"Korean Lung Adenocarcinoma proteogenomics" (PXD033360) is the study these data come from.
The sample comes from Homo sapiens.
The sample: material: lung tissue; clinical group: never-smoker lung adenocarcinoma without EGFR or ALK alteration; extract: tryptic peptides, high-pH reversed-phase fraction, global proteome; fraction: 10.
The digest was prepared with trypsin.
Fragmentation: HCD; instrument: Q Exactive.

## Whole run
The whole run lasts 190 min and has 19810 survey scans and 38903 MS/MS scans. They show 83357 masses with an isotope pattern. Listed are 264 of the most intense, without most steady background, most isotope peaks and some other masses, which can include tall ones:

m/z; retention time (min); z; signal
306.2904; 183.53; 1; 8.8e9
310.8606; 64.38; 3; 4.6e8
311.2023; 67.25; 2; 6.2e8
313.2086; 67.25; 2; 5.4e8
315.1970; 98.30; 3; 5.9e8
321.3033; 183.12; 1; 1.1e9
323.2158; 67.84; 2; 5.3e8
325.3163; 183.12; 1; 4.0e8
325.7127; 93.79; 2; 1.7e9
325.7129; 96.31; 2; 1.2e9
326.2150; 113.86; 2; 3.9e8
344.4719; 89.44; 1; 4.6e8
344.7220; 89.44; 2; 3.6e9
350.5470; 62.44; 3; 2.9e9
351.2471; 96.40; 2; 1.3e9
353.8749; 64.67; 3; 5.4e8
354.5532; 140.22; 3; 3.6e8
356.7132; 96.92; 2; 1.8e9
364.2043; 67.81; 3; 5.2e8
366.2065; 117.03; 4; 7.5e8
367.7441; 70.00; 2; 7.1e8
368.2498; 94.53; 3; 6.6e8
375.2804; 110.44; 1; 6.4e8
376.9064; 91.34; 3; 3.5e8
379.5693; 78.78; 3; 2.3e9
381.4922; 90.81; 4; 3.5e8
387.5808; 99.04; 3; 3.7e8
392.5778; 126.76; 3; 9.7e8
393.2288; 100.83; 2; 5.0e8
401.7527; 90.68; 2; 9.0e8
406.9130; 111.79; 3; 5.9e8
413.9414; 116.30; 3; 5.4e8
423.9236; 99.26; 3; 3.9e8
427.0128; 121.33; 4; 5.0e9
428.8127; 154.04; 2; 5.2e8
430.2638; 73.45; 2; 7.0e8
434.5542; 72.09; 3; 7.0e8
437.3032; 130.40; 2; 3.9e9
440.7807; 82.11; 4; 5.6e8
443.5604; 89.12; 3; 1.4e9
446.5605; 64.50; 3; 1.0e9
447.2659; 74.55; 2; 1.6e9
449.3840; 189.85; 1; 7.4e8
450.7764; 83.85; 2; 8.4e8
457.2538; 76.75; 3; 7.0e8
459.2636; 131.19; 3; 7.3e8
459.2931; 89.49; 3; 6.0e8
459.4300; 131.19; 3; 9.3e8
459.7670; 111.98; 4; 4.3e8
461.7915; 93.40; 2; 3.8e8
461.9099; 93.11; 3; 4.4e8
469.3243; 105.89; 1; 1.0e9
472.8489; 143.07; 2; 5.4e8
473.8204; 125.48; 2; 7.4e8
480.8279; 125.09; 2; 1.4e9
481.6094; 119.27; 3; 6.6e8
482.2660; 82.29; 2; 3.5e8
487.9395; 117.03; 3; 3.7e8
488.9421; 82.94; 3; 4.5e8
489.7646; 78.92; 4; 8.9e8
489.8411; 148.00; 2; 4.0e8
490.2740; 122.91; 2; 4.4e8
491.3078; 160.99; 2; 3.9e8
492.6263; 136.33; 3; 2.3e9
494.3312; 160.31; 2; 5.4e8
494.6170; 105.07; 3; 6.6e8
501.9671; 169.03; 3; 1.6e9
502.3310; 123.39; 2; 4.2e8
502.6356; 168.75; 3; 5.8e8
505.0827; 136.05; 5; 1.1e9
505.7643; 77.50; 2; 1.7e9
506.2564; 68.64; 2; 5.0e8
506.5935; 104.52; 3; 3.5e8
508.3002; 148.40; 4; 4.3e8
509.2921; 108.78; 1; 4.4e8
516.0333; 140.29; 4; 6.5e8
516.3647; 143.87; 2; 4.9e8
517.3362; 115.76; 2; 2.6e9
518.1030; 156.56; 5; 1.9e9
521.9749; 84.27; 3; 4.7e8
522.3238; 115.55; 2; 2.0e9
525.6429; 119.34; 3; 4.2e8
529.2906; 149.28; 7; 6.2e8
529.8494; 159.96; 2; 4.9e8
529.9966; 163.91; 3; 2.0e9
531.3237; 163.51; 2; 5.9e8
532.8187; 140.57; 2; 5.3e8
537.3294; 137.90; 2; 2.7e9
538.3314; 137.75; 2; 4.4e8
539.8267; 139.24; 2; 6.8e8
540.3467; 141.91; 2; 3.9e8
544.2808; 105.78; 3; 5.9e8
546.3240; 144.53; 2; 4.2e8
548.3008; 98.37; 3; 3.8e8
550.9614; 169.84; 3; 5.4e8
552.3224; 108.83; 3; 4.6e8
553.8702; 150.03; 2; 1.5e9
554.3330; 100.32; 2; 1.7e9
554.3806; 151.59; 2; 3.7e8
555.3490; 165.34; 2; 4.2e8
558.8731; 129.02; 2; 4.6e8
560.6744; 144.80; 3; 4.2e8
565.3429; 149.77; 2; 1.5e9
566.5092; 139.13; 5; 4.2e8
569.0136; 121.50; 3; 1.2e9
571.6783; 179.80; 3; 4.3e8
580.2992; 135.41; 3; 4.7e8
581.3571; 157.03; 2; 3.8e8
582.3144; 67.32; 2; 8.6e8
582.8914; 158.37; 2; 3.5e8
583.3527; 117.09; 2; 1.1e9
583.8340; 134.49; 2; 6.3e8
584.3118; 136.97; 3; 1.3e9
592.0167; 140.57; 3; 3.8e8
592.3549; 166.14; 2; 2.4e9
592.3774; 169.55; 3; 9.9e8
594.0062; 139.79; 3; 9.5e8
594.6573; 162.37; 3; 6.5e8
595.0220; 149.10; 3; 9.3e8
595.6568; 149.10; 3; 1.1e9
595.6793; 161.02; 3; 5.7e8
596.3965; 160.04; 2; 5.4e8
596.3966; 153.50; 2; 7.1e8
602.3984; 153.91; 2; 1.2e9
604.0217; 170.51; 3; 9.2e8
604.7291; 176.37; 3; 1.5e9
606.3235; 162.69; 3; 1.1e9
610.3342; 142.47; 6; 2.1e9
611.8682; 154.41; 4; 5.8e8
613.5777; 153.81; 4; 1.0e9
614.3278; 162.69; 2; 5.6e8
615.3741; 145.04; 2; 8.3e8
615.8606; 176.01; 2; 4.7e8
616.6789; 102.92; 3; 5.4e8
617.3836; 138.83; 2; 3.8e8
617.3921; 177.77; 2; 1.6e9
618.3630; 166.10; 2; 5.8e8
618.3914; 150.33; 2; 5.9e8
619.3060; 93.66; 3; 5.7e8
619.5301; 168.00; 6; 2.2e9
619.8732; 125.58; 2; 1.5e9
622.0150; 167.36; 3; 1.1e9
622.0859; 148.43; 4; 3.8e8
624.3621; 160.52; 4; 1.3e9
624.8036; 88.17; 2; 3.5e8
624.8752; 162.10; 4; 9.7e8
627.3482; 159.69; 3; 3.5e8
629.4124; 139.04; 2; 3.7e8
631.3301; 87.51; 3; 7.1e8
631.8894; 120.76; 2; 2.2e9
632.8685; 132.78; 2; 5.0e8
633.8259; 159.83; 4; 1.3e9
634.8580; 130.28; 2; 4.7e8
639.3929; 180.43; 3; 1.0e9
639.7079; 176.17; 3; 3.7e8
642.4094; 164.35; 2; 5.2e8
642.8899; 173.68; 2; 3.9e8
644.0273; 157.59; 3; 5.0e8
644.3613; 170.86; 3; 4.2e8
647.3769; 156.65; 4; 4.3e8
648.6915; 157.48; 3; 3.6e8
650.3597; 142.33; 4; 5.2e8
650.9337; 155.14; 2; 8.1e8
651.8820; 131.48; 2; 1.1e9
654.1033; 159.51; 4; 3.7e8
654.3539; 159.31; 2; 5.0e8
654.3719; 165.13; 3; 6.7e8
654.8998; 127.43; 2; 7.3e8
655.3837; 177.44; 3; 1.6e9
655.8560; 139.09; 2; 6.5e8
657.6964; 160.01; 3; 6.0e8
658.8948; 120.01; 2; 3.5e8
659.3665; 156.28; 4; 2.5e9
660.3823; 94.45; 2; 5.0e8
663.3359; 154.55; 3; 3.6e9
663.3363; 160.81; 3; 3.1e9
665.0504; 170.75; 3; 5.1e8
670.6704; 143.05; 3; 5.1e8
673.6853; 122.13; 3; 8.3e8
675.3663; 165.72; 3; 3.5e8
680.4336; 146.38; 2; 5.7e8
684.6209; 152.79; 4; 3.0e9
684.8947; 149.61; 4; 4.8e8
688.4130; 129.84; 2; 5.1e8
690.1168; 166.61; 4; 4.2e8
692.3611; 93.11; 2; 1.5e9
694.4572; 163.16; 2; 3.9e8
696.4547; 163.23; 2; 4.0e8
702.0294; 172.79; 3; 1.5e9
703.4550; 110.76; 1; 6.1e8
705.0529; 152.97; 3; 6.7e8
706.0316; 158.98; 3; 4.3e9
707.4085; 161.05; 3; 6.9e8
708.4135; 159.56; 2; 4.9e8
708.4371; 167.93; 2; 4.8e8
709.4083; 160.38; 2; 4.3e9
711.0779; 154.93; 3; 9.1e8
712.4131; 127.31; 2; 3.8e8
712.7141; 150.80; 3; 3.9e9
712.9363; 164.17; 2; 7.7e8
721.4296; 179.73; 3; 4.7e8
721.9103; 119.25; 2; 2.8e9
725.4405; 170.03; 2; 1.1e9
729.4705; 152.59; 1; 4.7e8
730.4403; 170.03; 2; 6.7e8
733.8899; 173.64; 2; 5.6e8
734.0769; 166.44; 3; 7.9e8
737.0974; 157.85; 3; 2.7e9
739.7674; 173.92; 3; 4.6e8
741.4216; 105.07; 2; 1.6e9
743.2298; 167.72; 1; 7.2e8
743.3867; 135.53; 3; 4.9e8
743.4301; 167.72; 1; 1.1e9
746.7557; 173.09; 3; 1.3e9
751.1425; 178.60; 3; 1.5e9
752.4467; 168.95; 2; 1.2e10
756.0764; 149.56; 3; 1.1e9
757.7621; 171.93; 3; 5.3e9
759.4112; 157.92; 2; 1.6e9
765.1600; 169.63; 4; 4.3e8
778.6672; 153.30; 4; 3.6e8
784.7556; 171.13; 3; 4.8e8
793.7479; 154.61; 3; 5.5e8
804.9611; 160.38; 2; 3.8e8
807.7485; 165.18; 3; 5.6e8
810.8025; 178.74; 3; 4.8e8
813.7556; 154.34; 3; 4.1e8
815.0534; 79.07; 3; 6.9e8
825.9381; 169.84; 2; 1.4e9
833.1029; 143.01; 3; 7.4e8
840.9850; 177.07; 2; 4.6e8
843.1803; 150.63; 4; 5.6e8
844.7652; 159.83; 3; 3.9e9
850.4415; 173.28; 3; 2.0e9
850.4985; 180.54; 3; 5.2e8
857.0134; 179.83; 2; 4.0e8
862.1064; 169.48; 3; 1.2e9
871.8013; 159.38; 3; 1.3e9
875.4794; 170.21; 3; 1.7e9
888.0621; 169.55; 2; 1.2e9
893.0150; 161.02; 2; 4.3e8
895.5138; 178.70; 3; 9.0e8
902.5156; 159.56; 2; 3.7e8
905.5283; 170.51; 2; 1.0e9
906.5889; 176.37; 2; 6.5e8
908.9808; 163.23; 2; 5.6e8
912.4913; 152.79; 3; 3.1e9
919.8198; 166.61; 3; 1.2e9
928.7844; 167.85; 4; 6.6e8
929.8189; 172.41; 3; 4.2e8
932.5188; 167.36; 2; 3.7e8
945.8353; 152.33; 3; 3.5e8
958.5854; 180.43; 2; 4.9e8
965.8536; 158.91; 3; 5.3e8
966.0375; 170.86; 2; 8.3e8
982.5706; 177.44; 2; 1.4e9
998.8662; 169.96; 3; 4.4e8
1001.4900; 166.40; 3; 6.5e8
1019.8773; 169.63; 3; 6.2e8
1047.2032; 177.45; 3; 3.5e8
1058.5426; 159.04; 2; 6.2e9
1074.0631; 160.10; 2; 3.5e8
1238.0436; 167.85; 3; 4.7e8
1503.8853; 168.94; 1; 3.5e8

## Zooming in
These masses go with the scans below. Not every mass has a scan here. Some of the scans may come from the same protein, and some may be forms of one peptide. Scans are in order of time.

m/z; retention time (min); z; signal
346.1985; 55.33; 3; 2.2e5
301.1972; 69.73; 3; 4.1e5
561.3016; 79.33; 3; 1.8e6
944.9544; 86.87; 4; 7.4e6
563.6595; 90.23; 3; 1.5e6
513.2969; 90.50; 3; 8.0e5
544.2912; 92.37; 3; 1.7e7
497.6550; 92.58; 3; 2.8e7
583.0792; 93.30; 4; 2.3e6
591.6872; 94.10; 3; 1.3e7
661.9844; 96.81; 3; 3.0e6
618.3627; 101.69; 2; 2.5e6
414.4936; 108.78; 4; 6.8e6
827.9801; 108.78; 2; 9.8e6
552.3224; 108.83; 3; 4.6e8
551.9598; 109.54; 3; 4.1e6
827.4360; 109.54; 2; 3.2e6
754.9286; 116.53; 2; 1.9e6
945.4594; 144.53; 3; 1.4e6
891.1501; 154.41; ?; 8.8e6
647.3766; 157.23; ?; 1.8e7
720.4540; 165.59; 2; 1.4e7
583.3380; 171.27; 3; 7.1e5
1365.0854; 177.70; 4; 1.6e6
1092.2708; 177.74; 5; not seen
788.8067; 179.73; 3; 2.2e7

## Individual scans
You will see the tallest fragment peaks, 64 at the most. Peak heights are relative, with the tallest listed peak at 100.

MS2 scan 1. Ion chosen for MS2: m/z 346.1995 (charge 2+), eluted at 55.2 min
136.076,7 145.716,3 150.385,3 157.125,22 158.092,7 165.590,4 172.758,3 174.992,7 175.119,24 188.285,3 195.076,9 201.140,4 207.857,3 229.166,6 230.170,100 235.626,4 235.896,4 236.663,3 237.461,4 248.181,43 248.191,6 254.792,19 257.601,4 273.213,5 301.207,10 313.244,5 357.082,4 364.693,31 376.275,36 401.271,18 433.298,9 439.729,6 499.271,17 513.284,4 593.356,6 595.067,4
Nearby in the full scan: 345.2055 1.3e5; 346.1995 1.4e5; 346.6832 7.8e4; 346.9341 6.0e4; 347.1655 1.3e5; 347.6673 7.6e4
Putative peptide: no peptide assigned

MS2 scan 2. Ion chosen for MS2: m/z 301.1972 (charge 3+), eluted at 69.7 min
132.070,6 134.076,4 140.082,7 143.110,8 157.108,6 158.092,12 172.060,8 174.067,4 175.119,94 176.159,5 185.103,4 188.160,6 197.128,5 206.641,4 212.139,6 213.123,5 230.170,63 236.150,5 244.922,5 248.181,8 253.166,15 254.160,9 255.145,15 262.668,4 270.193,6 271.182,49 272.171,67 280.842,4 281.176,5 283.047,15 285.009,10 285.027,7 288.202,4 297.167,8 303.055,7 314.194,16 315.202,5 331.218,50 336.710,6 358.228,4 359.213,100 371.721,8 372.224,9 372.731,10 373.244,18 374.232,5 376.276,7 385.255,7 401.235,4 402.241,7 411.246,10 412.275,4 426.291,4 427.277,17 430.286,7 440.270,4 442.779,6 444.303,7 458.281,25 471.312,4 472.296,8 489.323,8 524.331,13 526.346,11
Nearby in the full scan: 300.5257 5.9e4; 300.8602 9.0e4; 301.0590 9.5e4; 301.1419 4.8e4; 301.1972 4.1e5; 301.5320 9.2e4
Putative peptide: unassigned

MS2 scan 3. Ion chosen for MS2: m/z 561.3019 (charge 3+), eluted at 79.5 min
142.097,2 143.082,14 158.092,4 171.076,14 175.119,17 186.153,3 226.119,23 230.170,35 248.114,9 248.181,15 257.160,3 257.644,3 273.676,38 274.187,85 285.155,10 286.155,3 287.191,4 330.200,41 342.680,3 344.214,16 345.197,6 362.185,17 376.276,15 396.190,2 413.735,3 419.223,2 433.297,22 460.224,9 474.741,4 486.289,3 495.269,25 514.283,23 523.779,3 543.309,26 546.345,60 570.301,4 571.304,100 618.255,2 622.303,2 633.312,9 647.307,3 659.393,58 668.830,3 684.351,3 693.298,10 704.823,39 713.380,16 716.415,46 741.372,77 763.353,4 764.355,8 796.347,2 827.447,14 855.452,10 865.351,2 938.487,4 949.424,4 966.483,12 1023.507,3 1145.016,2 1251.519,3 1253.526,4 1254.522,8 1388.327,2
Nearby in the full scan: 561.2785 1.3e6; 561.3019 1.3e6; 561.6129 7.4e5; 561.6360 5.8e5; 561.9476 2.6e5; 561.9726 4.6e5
Putative peptide: [+229.1629]-GGP[+15.9949]GGP[+15.9949]GPQGP[+15.9949]P[+15.9949]GK[+229.1629] (leaning, 75%)
Source protein: Collagen alpha-1(III) chain (COL3A1, P02461), if the peptide is right
Peak assignments: {"GP[+15.9949]-CO internal": 143.082, "GP[+15.9949] internal": 171.076, "PQ internal": 226.119, "cleaved tag": 230.170, "y3++": 273.676, "b1+": 287.191, "y4++": 330.200, "b2+": 344.214, "y1+": 376.276, "P[+15.9949]GPQ internal": 396.190, "y2+": 433.297, "a4+": 486.289, "b4+": 514.283, "a5+": 543.309, "y3+": 546.345, "b5+": 571.304, "y4+": 659.393, "b6+": 684.351, "a7+": 713.380, "y5+": 716.415, "b7+": 741.372, "y6-NH3+": 827.447, "a9+": 938.487, "b9+": 966.483, "b10+": 1023.507}

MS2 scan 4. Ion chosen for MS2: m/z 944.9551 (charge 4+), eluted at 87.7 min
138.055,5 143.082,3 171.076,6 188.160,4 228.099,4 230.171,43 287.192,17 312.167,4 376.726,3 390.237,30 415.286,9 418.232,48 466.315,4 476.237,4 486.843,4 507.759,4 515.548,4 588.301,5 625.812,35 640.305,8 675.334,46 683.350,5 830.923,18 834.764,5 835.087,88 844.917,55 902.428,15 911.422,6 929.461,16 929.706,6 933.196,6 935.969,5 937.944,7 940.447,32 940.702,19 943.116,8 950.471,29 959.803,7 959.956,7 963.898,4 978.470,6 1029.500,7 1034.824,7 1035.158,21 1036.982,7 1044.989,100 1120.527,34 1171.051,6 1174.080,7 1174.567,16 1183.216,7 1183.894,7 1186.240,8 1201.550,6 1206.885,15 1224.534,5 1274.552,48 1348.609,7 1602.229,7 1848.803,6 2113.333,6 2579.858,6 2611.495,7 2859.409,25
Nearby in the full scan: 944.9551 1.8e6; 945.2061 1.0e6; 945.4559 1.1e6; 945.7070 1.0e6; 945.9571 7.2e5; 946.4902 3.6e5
Putative peptide: [+229.1629]-GMP[+15.9949]GSP[+15.9949]GGP[+15.9949]GSDGK[+229.1629]P[+15.9949]GPP[+15.9949]GSQGESGRP[+15.9949]GPP[+15.9949]GPSGPR (tentative, 40%)
Source protein: Collagen alpha-1(III) chain (COL3A1, P02461), if the peptide is right
Peak assignments: {"P[+15.9949]G-CO internal": 143.082, "P[+15.9949]G internal": 171.076, "P[+15.9949]GG internal": 228.099, "cleaved tag": 230.171, "b1+": 287.192, "y3-NH3+": 312.167, "a2+": 390.237, "GK[+229.1629] internal": 415.286, "b2+": 418.232, "b4+": 588.301, "y13++": 625.812, "y20+++": 640.305, "b5+": 675.334, "y7+": 683.350, "y24+++": 835.087, "b14++": 844.917, "b8+": 902.428, "y19++": 911.422, "precursor-H2O++++": 940.447, "precursor-NH3++++": 940.702, "b26+++": 943.116, "y10+": 950.471, "y20++": 959.956, "b17++": 978.470, "y31+++": 1034.824, "y31+++ isotope": 1035.158, "y22++": 1044.989, "y34+++": 1120.527, "b21++": 1171.051, "b12+": 1274.552}

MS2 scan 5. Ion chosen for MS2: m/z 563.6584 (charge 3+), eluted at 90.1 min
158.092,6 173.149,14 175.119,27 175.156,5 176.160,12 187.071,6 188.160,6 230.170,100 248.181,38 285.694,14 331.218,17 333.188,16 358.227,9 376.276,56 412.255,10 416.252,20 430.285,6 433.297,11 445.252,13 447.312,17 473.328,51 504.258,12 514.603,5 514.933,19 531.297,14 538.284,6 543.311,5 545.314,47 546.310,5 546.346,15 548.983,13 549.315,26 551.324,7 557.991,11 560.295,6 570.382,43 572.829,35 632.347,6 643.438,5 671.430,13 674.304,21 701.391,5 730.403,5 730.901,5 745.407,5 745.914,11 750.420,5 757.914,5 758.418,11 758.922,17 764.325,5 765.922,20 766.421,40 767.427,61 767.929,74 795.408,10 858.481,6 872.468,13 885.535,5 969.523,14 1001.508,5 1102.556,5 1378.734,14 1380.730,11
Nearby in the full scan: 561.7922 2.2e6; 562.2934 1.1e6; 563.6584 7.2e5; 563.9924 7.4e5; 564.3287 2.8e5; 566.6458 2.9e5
Putative peptide: [+229.1629]-TVN[+0.9840]STRETPPK[+229.1629] (confident, 99%)
Source protein: Heterochromatin protein 1-binding protein 3 (HP1BP3, Q5SSJ5)
Peak assignments: {"cleaved tag": 230.170, "y3++": 285.694, "b1+": 331.218, "y1+": 376.276, "b2+": 430.285, "b6++": 445.252, "y2+": 473.328, "b3+": 545.314, "b8++": 560.295, "y3+": 570.382, "y8++": 572.829, "b4+": 632.347, "y4+": 671.430, "b6-NH3+": 872.468, "b7-NH3+": 1001.508, "b8-NH3+": 1102.556}

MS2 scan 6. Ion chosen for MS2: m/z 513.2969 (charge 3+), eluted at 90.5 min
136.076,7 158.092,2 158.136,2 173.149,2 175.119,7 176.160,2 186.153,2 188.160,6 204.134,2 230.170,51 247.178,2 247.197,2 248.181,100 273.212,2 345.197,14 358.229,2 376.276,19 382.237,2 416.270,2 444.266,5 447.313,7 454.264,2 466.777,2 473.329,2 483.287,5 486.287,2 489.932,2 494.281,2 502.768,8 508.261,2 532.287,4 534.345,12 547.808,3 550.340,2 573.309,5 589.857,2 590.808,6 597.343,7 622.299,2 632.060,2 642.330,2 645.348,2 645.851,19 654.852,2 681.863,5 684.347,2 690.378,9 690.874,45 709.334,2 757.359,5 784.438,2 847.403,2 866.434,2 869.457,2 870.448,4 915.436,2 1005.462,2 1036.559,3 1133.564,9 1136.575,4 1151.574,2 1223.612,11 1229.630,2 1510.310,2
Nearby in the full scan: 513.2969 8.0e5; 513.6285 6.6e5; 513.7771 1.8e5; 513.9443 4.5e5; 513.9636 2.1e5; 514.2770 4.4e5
Putative peptide: unidentified

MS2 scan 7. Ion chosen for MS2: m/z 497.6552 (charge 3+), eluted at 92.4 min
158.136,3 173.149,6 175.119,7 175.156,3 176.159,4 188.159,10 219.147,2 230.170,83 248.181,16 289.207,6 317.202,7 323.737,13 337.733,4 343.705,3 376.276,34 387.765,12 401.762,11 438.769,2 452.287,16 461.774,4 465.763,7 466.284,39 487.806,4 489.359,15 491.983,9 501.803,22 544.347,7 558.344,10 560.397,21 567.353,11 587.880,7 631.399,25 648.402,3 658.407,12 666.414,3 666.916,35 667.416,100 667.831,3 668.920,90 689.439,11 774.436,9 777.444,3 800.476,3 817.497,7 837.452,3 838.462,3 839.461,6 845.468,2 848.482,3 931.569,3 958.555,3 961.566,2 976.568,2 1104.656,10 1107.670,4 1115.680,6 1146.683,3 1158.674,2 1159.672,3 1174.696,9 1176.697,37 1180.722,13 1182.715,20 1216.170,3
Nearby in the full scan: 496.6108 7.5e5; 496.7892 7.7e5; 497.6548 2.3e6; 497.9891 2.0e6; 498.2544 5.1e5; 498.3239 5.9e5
Putative peptide: [+229.1629]-SK[+229.1629]QEALK[+229.1629] (confident, 99%)
Source protein: F-actin-capping protein subunit beta (CAPZB, P47756) (or a close relative)
Peak assignments: {"cleaved tag": 230.170, "a1+": 289.207, "b1+": 317.202, "b2++": 337.733, "y1+": 376.276, "b3++": 401.762, "b4++": 466.284, "y2+": 489.359, "precursor-NH3+++": 491.983, "b5++": 501.803, "b6++": 558.344, "y3+": 560.397, "y6++": 587.880, "y4+": 689.439, "y5-NH3+": 800.476, "y5+": 817.497, "b6+": 1115.680}

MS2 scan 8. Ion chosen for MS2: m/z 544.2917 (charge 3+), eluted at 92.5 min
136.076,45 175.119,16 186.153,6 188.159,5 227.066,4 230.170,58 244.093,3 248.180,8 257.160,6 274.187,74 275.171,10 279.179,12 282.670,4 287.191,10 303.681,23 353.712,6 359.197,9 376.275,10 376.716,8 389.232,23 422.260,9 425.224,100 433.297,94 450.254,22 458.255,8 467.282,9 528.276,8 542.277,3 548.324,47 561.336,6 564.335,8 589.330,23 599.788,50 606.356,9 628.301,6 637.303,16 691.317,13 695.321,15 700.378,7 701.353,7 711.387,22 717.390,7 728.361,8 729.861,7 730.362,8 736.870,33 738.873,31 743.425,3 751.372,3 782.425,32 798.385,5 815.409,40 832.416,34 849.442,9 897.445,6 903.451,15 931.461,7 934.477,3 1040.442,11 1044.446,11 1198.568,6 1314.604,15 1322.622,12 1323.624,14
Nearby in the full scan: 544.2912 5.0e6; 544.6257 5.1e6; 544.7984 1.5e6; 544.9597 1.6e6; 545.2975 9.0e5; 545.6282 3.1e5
Putative peptide: [+229.1629]-GYRQDAYDGK[+229.1629] (confident, 99%)
Source protein: Isoform 2 of HLA class I histocompatibility antigen, A alpha chain (HLA-A, P04439-2) (or a close relative)
Peak assignments: {"Y immonium": 136.076, "cleaved tag": 230.170, "QD internal": 244.093, "b1+": 287.191, "b3++": 303.681, "b4-NH3++": 359.197, "y1+": 376.275, "a2+": 422.260, "b5++": 425.224, "y2+": 433.297, "b2+": 450.254, "b7++": 542.277, "y3+": 548.324, "b3-NH3+": 589.330, "b8++": 599.788, "b3+": 606.356, "b9++": 628.301, "y4+": 711.387, "b4-NH3+": 717.390, "y5+": 782.425, "b5-NH3+": 832.416, "b5+": 849.442, "y6+": 897.445, "b6-NH3+": 903.451, "b8+": 1198.568}

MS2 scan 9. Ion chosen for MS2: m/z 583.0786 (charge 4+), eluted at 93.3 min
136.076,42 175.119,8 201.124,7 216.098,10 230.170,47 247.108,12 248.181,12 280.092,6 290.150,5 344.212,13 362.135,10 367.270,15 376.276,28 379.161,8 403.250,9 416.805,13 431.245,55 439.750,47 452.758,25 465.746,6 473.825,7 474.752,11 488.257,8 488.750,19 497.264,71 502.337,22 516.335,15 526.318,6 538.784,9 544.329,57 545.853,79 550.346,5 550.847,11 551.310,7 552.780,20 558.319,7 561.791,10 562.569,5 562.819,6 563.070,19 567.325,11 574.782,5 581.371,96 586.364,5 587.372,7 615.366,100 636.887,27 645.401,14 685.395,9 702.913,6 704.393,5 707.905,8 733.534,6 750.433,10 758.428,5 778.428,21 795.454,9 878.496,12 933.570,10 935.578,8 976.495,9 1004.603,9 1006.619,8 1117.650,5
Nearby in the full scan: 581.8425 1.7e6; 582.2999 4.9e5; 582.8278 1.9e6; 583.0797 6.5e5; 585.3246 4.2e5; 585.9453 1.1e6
Putative peptide: [+229.1629]-NSIAYM[+15.9949]DQASGNVK[+229.1629]K[+229.1629] (fairly confident, 90%)
Source protein: Collagen alpha-1(III) chain (COL3A1, P02461)
Peak assignments: {"Y immonium": 136.076, "SI internal": 201.124, "ASG internal": 216.098, "cleaved tag": 230.170, "b1+": 344.212, "y2++": 367.270, "y1+": 376.276, "a2+": 403.250, "y3++": 416.805, "b2+": 431.245, "y4++": 473.825, "y5++": 502.337, "a3+": 516.335, "b3-H2O+": 526.318, "b3+": 544.329, "y6++": 545.853, "y7++": 581.371, "a4+": 587.372, "b4+": 615.366, "y8-NH3++": 636.887, "y8++": 645.401, "y9++": 702.913, "y2+": 733.534, "a5+": 750.433, "b5+": 778.428, "b7-CH4SO+": 976.495}

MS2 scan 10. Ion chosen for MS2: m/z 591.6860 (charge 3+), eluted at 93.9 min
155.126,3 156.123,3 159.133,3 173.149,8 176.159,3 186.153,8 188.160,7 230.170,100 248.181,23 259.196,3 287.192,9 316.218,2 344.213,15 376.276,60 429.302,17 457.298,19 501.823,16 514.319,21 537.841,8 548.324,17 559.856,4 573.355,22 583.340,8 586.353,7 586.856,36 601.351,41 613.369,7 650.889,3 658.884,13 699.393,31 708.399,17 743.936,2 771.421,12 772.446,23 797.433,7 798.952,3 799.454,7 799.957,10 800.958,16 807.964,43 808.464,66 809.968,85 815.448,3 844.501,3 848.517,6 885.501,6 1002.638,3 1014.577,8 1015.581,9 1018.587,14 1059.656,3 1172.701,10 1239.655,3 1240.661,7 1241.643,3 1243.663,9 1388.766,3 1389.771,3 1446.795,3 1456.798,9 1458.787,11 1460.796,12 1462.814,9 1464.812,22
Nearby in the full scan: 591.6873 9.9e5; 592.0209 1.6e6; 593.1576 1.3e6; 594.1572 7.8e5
Putative peptide: [+229.1629]-GGLGSP[+15.9949]GPK[+229.1629]GDK[+229.1629] (fairly confident, 90%)
Source protein: Collagen alpha-1(III) chain (COL3A1, P02461)
Peak assignments: {"cleaved tag": 230.170, "a1+": 259.196, "b1+": 287.192, "a2+": 316.218, "b2+": 344.213, "y1+": 376.276, "a3+": 429.302, "b3+": 457.298, "y5++": 501.823, "b4+": 514.319, "y3+": 548.324, "a5+": 573.355, "b5-H2O+": 583.340, "y7++": 586.856, "b5+": 601.351, "b9++": 613.369, "y9++": 658.884, "b11++": 699.393, "y11++": 743.936, "b7+": 771.421, "P[+15.9949]GPK[+229.1629]GD internal": 797.433, "y5+": 1002.638, "y6+": 1059.656, "y7+": 1172.701}

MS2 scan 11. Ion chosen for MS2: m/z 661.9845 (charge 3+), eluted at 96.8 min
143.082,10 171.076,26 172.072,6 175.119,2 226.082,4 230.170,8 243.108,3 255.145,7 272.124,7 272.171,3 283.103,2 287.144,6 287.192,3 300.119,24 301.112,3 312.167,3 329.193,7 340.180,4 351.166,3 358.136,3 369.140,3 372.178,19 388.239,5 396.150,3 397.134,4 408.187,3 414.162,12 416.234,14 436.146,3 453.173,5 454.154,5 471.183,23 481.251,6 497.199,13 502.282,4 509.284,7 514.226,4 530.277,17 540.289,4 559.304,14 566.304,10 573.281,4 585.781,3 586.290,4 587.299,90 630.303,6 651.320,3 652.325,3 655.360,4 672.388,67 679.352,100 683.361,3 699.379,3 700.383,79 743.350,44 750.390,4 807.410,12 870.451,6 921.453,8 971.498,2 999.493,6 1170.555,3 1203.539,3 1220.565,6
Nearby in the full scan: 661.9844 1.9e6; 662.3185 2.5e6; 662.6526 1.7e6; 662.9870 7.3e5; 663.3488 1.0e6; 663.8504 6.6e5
Putative peptide: [+229.1629]-GENGLP[+15.9949]GENGAP[+15.9949]GPM[+15.9949]GPR (leaning, 65%); alternatively [+229.1629]-GENGLP[+15.9949]GENGAP[+15.9949]GP[+15.9949]MGPR (doubtful, 10%)
Source protein: Collagen alpha-1(III) chain (COL3A1, P02461), if the peptide is right
Peak assignments under the best match: {"P[+15.9949]G-CO internal": 143.082, "P[+15.9949]G internal": 171.076, "NG internal": 172.072, "y1+": 175.119, "cleaved tag": 230.170, "NGA internal": 243.108, "y2-NH3+": 255.145, "y2+": 272.171, "ENG-H2O internal": 283.103, "y5++": 287.144, "b1+": 287.192, "P[+15.9949]GE internal": 300.119, "ENG internal": 301.112, "y3-NH3+": 312.167, "y3+": 329.193, "y7-CH4SO++": 340.180, "GENG internal": 358.136, "y7++": 372.178, "a2+": 388.239, "P[+15.9949]GEN internal": 414.162, "b2+": 416.234, "P[+15.9949]GENG internal": 471.183, "a3+": 502.282, "y5-CH4SO+": 509.284, "b3+": 530.277, "a4+": 559.304, "y6-CH4SO+": 566.304, "y5+": 573.281, "b4+": 587.299, "y6+": 630.303, "a5+": 672.388, "y7-CH4SO+": 679.352, "b5-NH3+": 683.361, "b5+": 700.383, "y7+": 743.350, "y8-CH4SO+": 750.390, "y9-CH4SO+": 807.410, "b7+": 870.451, "y10-CH4SO+": 921.453, "a8+": 971.498, "b8+": 999.493, "b10+": 1170.555, "y13-CH4SO+": 1220.565}

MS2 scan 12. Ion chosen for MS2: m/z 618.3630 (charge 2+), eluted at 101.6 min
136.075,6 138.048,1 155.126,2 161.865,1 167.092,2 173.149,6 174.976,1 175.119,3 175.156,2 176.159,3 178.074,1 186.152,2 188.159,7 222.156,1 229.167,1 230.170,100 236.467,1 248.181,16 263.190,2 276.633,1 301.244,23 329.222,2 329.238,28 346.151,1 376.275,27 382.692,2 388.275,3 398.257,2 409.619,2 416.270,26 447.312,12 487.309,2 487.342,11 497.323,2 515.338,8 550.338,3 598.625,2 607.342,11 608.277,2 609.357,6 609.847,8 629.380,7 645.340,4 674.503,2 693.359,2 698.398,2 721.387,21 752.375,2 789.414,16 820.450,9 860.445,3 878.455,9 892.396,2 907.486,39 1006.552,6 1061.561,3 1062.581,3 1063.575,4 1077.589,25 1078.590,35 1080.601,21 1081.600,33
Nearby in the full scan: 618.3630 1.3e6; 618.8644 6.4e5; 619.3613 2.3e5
Putative peptide: [+229.1629]-VSVNC[+57.0215]AK[+229.1629] (confident, 99%)
Source protein: Oxysterol-binding protein-related protein 11 (OSBPL11, Q9BXB4)
Peak assignments: {"cleaved tag": 230.170, "a1+": 301.244, "b1+": 329.238, "y1+": 376.275, "a2+": 388.275, "b2-H2O+": 398.257, "b2+": 416.270, "y2+": 447.312, "a3+": 487.342, "b3-H2O+": 497.323, "b3+": 515.338, "y3+": 607.342, "precursor-H2O++": 609.357, "precursor-NH3++": 609.847, "b4+": 629.380, "y4+": 721.387, "b5+": 789.414, "y5+": 820.450, "b6+": 860.445, "y6+": 907.486}

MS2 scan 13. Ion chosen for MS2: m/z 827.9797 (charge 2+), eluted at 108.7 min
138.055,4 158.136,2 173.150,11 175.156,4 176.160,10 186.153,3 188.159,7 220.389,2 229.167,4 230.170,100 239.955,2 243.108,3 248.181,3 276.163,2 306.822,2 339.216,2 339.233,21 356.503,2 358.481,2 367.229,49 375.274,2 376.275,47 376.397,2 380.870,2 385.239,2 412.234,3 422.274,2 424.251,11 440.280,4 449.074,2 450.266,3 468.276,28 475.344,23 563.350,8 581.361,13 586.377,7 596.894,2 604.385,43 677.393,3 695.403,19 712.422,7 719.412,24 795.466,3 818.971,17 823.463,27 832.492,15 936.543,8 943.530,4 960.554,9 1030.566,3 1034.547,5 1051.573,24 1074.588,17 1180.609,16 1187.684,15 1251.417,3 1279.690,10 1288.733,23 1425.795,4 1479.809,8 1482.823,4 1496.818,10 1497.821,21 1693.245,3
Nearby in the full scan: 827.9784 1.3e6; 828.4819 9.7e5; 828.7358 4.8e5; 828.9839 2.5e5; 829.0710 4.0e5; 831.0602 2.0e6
Putative peptide: [+229.1629]-HTLNQIDEVK[+229.1629] (confident, 99%)
Source protein: Alpha-2-HS-glycoprotein (AHSG, P02765)
Peak assignments: {"cleaved tag": 230.170, "NQ internal": 243.108, "a1+": 339.233, "b1+": 367.229, "y1+": 376.275, "b5++": 412.234, "a2+": 440.280, "b2-H2O+": 450.266, "b2+": 468.276, "y2+": 475.344, "b3-H2O+": 563.350, "b3+": 581.361, "y3-H2O+": 586.377, "y3+": 604.385, "b4-H2O+": 677.393, "b4+": 695.403, "y4+": 719.412, "a5+": 795.466, "precursor-H2O++": 818.971, "b5+": 823.463, "y5+": 832.492, "b6+": 936.543, "y6-NH3+": 943.530, "y6+": 960.554, "b7-NH3+": 1034.547, "b7+": 1051.573, "y7+": 1074.588, "b8+": 1180.609, "y8+": 1187.684, "b9+": 1279.690, "y9+": 1288.733}

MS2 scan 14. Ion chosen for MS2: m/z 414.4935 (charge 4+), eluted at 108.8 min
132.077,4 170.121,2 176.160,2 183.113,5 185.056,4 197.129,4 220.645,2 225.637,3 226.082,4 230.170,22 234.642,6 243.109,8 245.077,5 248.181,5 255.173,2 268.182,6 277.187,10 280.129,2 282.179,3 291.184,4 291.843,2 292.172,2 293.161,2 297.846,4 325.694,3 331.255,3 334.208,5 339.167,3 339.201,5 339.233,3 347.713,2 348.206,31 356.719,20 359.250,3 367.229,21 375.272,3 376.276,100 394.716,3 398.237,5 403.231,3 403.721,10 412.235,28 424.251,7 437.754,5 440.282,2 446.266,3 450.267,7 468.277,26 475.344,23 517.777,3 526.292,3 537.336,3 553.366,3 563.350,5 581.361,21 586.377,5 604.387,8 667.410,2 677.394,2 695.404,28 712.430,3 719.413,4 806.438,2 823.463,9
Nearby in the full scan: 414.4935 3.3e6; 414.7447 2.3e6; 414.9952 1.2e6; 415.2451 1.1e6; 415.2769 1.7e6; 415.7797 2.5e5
The same neutral mass as scan 13, at another charge and at about the same time. Shared peaks include that scan's b3+, b4+, b5+, b5++, y1+, y2+, y3+ and y4+.
Putative peptide: [+229.1629]-HTLNQIDEVK[+229.1629] (confident, 99%)
Source protein: Alpha-2-HS-glycoprotein (AHSG, P02765)
Peak assignments: {"b2-H2O++": 225.637, "cleaved tag": 230.170, "b2++": 234.642, "NQ internal": 243.109, "DE internal": 245.077, "b3-H2O++": 282.179, "b3++": 291.184, "b4-H2O++": 339.201, "a1+": 339.233, "b4++": 348.206, "y1-NH3+": 359.250, "b1+": 367.229, "y1+": 376.276, "b5-H2O++": 403.231, "b5-NH3++": 403.721, "b5++": 412.235, "a2+": 440.282, "b2-H2O+": 450.267, "b2+": 468.277, "y2+": 475.344, "b7-NH3++": 517.777, "b7++": 526.292, "a3+": 553.366, "b3-H2O+": 563.350, "b3+": 581.361, "y3-H2O+": 586.377, "y3+": 604.387, "a4+": 667.410, "b4-H2O+": 677.394, "b4+": 695.404, "y4+": 719.413, "b5-NH3+": 806.438, "b5+": 823.463}

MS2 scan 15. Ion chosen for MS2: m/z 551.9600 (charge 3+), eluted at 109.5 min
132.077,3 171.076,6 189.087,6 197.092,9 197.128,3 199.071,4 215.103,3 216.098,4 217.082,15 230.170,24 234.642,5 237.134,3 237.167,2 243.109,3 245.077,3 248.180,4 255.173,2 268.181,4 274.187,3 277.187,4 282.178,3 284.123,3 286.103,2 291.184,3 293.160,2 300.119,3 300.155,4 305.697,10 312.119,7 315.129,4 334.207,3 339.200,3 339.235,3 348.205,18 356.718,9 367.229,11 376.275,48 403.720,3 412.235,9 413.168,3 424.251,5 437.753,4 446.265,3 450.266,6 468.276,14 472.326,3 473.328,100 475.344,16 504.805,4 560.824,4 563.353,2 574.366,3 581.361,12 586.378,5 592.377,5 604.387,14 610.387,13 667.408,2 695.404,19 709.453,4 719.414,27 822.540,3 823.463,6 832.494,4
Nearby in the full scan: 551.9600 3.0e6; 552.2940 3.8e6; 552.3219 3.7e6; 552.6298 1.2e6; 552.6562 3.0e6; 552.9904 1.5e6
Putative peptide: [+42.0106]-ATDTSQGELVHPK[+229.1629] (confident, 99%)
Source protein: Heterochromatin protein 1-binding protein 3 (HP1BP3, Q5SSJ5)
Peak assignments: {"b2-H2O+": 197.092, "b2+": 215.103, "cleaved tag": 230.170, "y2++": 237.167, "GEL internal": 300.155, "y3++": 305.697, "b3-H2O+": 312.119, "QGE internal": 315.129, "y1+": 376.275, "b4-H2O+": 413.168, "y2+": 473.328, "y7++": 504.805, "y3-H2O+": 592.377, "y3+": 610.387, "y4+": 709.453, "y5+": 822.540}
Probably mixed in: [+229.1629]-HTLNQIDEVK[+229.1629], 3+, precursor 552.32. Ions: b2+ 468.276, y2+ 475.344, b3+ 581.361, y3+ 604.387, b4+ 695.404, y4+ 719.414, b5+ 823.463, y5+ 832.494

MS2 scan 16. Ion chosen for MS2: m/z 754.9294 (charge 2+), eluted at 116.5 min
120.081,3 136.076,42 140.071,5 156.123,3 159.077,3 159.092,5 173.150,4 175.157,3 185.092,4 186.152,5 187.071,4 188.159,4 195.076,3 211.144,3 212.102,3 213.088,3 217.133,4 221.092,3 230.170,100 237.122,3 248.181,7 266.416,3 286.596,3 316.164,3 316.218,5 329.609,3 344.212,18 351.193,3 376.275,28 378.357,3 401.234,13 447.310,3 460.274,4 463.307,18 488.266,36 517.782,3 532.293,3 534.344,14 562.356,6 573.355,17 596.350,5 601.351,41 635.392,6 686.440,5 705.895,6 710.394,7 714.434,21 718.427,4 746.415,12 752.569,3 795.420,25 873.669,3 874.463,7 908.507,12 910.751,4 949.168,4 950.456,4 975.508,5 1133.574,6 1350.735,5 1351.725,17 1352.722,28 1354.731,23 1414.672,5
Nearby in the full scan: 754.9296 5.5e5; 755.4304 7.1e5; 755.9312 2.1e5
Putative peptide: [+229.1629]-NGSLIC[+57.0215]TASK[+229.1629] (confident, 99%)
Source protein: Coronin-1C (CORO1C, Q9ULV4)
Peak assignments: {"AS internal": 159.077, "cleaved tag": 230.170, "a1+": 316.218, "b1+": 344.212, "y1+": 376.275, "b2+": 401.234, "a3+": 460.274, "y2+": 463.307, "b3+": 488.266, "y3+": 534.344, "a4+": 573.355, "b4+": 601.351, "y4+": 635.392, "a5+": 686.440, "b5+": 714.434, "precursor-NH3++": 746.415, "y5+": 795.420, "b6+": 874.463, "y6+": 908.507, "b7+": 975.508, "b9+": 1133.574}

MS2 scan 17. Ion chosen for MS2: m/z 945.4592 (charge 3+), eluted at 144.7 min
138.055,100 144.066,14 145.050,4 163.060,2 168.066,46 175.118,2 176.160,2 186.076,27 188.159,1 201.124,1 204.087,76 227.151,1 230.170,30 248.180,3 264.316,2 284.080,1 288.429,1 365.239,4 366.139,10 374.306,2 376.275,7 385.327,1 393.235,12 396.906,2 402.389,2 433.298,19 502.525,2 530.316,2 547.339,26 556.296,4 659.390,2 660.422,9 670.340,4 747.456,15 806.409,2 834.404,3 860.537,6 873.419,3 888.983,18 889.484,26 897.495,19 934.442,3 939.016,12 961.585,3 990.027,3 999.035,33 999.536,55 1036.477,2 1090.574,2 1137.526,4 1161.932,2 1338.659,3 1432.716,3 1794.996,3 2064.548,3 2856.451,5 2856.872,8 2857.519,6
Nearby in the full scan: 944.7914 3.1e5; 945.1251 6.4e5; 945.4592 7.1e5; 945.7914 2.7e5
Putative peptide: [+229.1629]-YYNYTLSINGK[+229.1629] plus an N-glycan near 1038 Da; its composition is open, taking the precursor as the M+2 isotope peak (fairly confident, 90%)
Source protein: N-acetylglucosamine-6-sulfatase (GNS, P15586)
Peak assignments: {"HexNAc fragment": 138.055, "HexNAc fragment": 144.066, "HexNAc-2H2O": 168.066, "HexNAc-H2O": 186.076, "LS internal": 201.124, "HexNAc": 204.087, "cleaved tag": 230.170, "a1+": 365.239, "HexHexNAc": 366.139, "y1+": 376.275, "b1+": 393.235, "y2+": 433.298, "y3-NH3+": 530.316, "y3+": 547.339, "b2+": 556.296, "y4+": 660.422, "b3+": 670.340, "y5+": 747.456, "y6+": 860.537, "Y0++": 897.495, "b5+": 934.442, "y7+": 961.585, "Y1++": 999.035, "Y1++ isotope": 999.536}

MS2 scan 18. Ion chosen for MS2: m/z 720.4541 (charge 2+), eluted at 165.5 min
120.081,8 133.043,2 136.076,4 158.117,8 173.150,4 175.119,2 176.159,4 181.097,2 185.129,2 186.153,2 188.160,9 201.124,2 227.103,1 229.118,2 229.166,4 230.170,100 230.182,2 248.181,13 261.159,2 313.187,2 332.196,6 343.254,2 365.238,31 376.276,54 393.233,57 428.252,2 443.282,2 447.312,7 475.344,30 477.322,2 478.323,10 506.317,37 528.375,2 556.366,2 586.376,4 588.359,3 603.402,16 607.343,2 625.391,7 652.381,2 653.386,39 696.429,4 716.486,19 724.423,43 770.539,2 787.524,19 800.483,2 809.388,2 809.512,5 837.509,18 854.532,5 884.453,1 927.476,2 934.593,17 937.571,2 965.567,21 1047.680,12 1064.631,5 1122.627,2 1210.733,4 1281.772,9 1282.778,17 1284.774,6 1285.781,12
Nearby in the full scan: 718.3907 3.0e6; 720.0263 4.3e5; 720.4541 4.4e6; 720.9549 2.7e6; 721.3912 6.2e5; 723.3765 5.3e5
Putative peptide: [+229.1629]-YLFALQVK[+229.1629] (confident, 99%)
Source protein: FERM, ARHGEF and pleckstrin domain-containing protein 1 (FARP1, Q9Y4F1)
Peak assignments: {"F immonium": 120.081, "Y immonium": 136.076, "AL internal": 185.129, "cleaved tag": 230.170, "LF internal": 261.159, "ALQ internal": 313.187, "LFA internal": 332.196, "a1+": 365.238, "y1+": 376.276, "b1+": 393.233, "y2+": 475.344, "a2+": 478.323, "b2+": 506.317, "y3-NH3+": 586.376, "y3+": 603.402, "a3+": 625.391, "b3+": 653.386, "a4+": 696.429, "y4+": 716.486, "b4+": 724.423, "y5+": 787.524, "a5+": 809.512, "b5+": 837.509, "y6+": 934.593, "a6+": 937.571, "b6+": 965.567, "y7+": 1047.680, "b7+": 1064.631}

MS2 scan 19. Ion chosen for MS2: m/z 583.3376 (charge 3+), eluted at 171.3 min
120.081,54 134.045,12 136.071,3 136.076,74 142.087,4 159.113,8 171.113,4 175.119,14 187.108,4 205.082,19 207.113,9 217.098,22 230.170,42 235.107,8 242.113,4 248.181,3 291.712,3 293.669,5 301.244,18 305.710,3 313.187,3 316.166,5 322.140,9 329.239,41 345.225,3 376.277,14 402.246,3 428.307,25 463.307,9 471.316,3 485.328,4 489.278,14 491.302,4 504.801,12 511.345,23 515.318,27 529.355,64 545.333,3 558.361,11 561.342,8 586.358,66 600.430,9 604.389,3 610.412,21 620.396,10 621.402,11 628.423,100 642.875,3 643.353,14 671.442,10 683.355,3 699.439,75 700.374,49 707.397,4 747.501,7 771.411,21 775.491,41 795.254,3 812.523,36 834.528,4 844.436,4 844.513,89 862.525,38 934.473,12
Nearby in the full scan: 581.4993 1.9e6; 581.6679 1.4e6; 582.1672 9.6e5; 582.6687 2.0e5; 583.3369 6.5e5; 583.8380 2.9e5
Putative peptide: [+229.1629]-VWALLYAGGPSGVAR at M+2 (confident, 99%)
Source protein: Docking protein 3 (DOK3, Q7L591)
Peak assignments: {"Y immonium": 136.076, "y1+": 175.119, "cleaved tag": 230.170, "GPS internal": 242.113, "y6++": 293.669, "a1+": 301.244, "b1+": 329.239, "y3+": 345.225, "y4+": 402.246, "y5+": 489.278, "b2+": 515.318, "a3+": 558.361, "b3+": 586.358, "y7+": 643.353, "a4+": 671.442, "b4+": 699.439, "y8+": 700.374, "y9+": 771.411, "b5+": 812.523, "y10+": 934.473}

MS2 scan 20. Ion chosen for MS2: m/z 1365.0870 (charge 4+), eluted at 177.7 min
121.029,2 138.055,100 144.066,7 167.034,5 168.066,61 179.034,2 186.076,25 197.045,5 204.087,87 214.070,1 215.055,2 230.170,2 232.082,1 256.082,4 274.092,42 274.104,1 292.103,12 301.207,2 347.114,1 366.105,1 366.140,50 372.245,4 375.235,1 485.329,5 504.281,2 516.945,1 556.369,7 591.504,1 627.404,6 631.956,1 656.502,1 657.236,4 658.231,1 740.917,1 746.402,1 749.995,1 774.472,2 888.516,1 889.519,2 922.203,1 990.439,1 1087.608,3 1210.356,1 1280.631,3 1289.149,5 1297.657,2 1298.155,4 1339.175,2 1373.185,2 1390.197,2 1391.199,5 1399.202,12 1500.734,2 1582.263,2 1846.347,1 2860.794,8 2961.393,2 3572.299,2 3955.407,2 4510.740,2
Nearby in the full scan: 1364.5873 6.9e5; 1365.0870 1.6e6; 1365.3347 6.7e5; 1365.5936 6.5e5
Putative peptide: [+229.1629]-AALAAFNAQNN[+2861.0001]GSNFQLEEISR at M+2 (fairly confident, 90%)
Source protein: Alpha-2-HS-glycoprotein (AHSG, P02765)
Peak assignments: {"HexNAc fragment": 138.055, "HexNAc fragment": 144.066, "HexNAc-2H2O": 168.066, "HexNAc-H2O": 186.076, "HexNAc": 204.087, "cleaved tag": 230.170, "NeuAc-H2O": 274.092, "NeuAc": 292.103, "b1+": 301.207, "HexHexNAc": 366.140, "b2+": 372.245, "y3+": 375.235, "b3+": 485.329, "y4+": 504.281, "b4+": 556.369, "b5+": 627.404, "HexHexNAcNeuAc": 657.236, "y6+": 746.402, "b6+": 774.472, "b7+": 888.516, "b7+ isotope": 889.519, "b9+": 1087.608, "Y0++": 1297.657, "Y0++ isotope": 1298.155, "Y1++": 1399.202, "Y2++": 1500.734}

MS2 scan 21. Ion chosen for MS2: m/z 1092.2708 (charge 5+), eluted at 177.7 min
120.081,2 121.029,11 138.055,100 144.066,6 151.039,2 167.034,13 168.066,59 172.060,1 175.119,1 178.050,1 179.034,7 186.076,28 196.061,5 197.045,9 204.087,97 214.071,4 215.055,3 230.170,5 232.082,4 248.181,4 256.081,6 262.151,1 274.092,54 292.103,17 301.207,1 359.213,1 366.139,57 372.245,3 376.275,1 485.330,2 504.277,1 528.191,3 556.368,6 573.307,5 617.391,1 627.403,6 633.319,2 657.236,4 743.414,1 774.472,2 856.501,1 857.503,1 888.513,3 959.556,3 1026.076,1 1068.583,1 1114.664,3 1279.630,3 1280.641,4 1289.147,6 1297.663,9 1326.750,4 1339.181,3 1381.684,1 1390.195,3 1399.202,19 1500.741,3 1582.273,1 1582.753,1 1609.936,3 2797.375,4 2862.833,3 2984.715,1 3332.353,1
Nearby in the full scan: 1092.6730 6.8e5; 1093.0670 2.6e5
Putative peptide: [+229.1629]-AALAAFNAQNN[+2861.0001]GSNFQLEEISR at M+2 (fairly confident, 90%)
Source protein: Alpha-2-HS-glycoprotein (AHSG, P02765)
Peak assignments: {"F immonium": 120.081, "HexNAc fragment": 138.055, "HexNAc fragment": 144.066, "HexNAc-2H2O": 168.066, "y1+": 175.119, "HexNAc-H2O": 186.076, "HexNAc": 204.087, "cleaved tag": 230.170, "y2+": 262.151, "NeuAc-H2O": 274.092, "NeuAc": 292.103, "b1+": 301.207, "HexHexNAc": 366.139, "b2+": 372.245, "b3+": 485.330, "y4+": 504.277, "Hex2HexNAc": 528.191, "b4+": 556.368, "b5+": 627.403, "y5+": 633.319, "HexHexNAcNeuAc": 657.236, "b6+": 774.472, "b7+": 888.513, "b8+": 959.556, "y11+": 1279.630, "y11+ isotope": 1280.641, "Y1++": 1399.202, "Y2++": 1500.741, "Y1+": 2797.375}

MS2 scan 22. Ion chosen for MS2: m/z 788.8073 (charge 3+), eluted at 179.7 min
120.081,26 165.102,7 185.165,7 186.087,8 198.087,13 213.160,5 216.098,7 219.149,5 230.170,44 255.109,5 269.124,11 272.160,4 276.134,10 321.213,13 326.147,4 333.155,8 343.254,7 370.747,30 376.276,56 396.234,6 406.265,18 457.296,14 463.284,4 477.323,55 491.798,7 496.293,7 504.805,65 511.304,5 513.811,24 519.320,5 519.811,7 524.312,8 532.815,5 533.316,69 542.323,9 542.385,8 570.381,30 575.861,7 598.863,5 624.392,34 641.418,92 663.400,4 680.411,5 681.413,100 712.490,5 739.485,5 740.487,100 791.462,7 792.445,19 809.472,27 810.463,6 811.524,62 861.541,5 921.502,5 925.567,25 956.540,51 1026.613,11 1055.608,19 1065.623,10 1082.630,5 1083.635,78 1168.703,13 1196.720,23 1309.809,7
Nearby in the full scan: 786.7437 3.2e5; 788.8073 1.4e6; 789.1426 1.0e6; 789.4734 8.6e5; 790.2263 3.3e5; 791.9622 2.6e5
Putative peptide: [+229.1629]-INLAVANTGILVFQGFTK[+229.1629] (confident, 99%)
Source protein: FERM, ARHGEF and pleckstrin domain-containing protein 1 (FARP1, Q9Y4F1)
Peak assignments: {"F immonium": 120.081, "LV-CO internal": 185.165, "AN internal": 186.087, "NT-H2O internal": 198.087, "LV internal": 213.160, "NT internal": 216.098, "cleaved tag": 230.170, "TGI internal": 272.160, "FQ internal": 276.134, "FQG internal": 333.155, "b1+": 343.254, "y1+": 376.276, "y5-H2O++": 396.234, "b2+": 457.296, "y2+": 477.323, "a3+": 542.385, "b3+": 570.381, "y3+": 624.392, "b4+": 641.418, "y4-H2O+": 663.400, "y4+": 681.413, "a5+": 712.490, "b5+": 740.487, "y5-H2O+": 791.462, "y5-NH3+": 792.445, "y5+": 809.472, "b6+": 811.524, "b7+": 925.567, "y6+": 956.540, "b8+": 1026.613, "y7+": 1055.608, "b9-H2O+": 1065.623, "b9+": 1083.635, "y8+": 1168.703, "b10+": 1196.720, "b11+": 1309.809}

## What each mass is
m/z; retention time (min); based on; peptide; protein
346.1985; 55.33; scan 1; unassigned; -
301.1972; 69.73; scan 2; unassigned; -
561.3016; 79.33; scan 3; [+229.1629]-GGP[+15.9949]GGP[+15.9949]GPQGP[+15.9949]P[+15.9949]GK[+229.1629] (uncertain); COL3A1, if the peptide is right
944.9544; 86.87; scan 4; [+229.1629]-GMP[+15.9949]GSP[+15.9949]GGP[+15.9949]GSDGK[+229.1629]P[+15.9949]GPP[+15.9949]GSQGESGRP[+15.9949]GPP[+15.9949]GPSGPR (only a guess); COL3A1, if the peptide is right
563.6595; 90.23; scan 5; [+229.1629]-TVN[+0.9840]STRETPPK[+229.1629]; HP1BP3
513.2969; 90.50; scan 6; unassigned; -
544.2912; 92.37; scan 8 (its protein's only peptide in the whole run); [+229.1629]-GYRQDAYDGK[+229.1629]; HLA-A (or a close relative) (rests on one peptide)
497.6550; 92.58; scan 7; [+229.1629]-SK[+229.1629]QEALK[+229.1629]; CAPZB (or a close relative)
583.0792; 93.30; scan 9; [+229.1629]-NSIAYM[+15.9949]DQASGNVK[+229.1629]K[+229.1629]; COL3A1
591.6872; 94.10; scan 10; [+229.1629]-GGLGSP[+15.9949]GPK[+229.1629]GDK[+229.1629]; COL3A1
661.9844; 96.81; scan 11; [+229.1629]-GENGLP[+15.9949]GENGAP[+15.9949]GPM[+15.9949]GPR (uncertain); COL3A1, if the peptide is right
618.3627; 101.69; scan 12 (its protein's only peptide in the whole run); [+229.1629]-VSVNC[+57.0215]AK[+229.1629]; OSBPL11 (rests on one peptide)
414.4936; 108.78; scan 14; [+229.1629]-HTLNQIDEVK[+229.1629]; AHSG
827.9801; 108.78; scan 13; [+229.1629]-HTLNQIDEVK[+229.1629]; AHSG
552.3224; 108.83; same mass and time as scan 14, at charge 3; [+229.1629]-HTLNQIDEVK[+229.1629]; AHSG
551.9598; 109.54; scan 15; [+42.0106]-ATDTSQGELVHPK[+229.1629]; HP1BP3
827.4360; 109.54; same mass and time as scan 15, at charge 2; [+42.0106]-ATDTSQGELVHPK[+229.1629]; HP1BP3
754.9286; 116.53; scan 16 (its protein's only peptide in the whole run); [+229.1629]-NGSLIC[+57.0215]TASK[+229.1629]; CORO1C (rests on one peptide)
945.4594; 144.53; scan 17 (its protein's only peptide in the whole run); [+229.1629]-YYNYTLSINGK[+229.1629] carrying about 1038 Da of N-glycan of unsettled composition, taking the precursor as the M+2 isotope peak; GNS (rests on one peptide)
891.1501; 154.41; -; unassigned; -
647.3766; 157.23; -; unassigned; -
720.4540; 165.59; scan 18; [+229.1629]-YLFALQVK[+229.1629]; FARP1
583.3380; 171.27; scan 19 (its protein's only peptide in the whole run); [+229.1629]-VWALLYAGGPSGVAR at M+2; DOK3 (rests on one peptide)
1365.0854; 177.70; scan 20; [+229.1629]-AALAAFNAQNN[+2861.0001]GSNFQLEEISR at M+2; AHSG
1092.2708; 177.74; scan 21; [+229.1629]-AALAAFNAQNN[+2861.0001]GSNFQLEEISR at M+2; AHSG
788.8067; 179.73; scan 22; [+229.1629]-INLAVANTGILVFQGFTK[+229.1629]; FARP1

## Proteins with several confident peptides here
- Scans 5 and 15: 2 peptides of Heterochromatin protein 1-binding protein 3 (HP1BP3, Q5SSJ5). These scans cover residues 2-14 and 44-54 of its 553 residues.
- Scans 9 and 10: 2 peptides of Collagen alpha-1(III) chain (COL3A1, P02461). These scans cover residues 732-743 and 1374-1388 of its 1466 residues. Scans 3, 4 and 11 may belong here too.
- Scans 13, 14, 20 and 21: 2 peptides of Alpha-2-HS-glycoprotein (AHSG, P02765). These scans cover residues 58-67 and 166-187 of its 367 residues.
- Scans 18 and 22: 2 peptides of FERM, ARHGEF and pleckstrin domain-containing protein 1 (FARP1, Q9Y4F1). These scans cover residues 134-141 and 240-257 of its 1045 residues.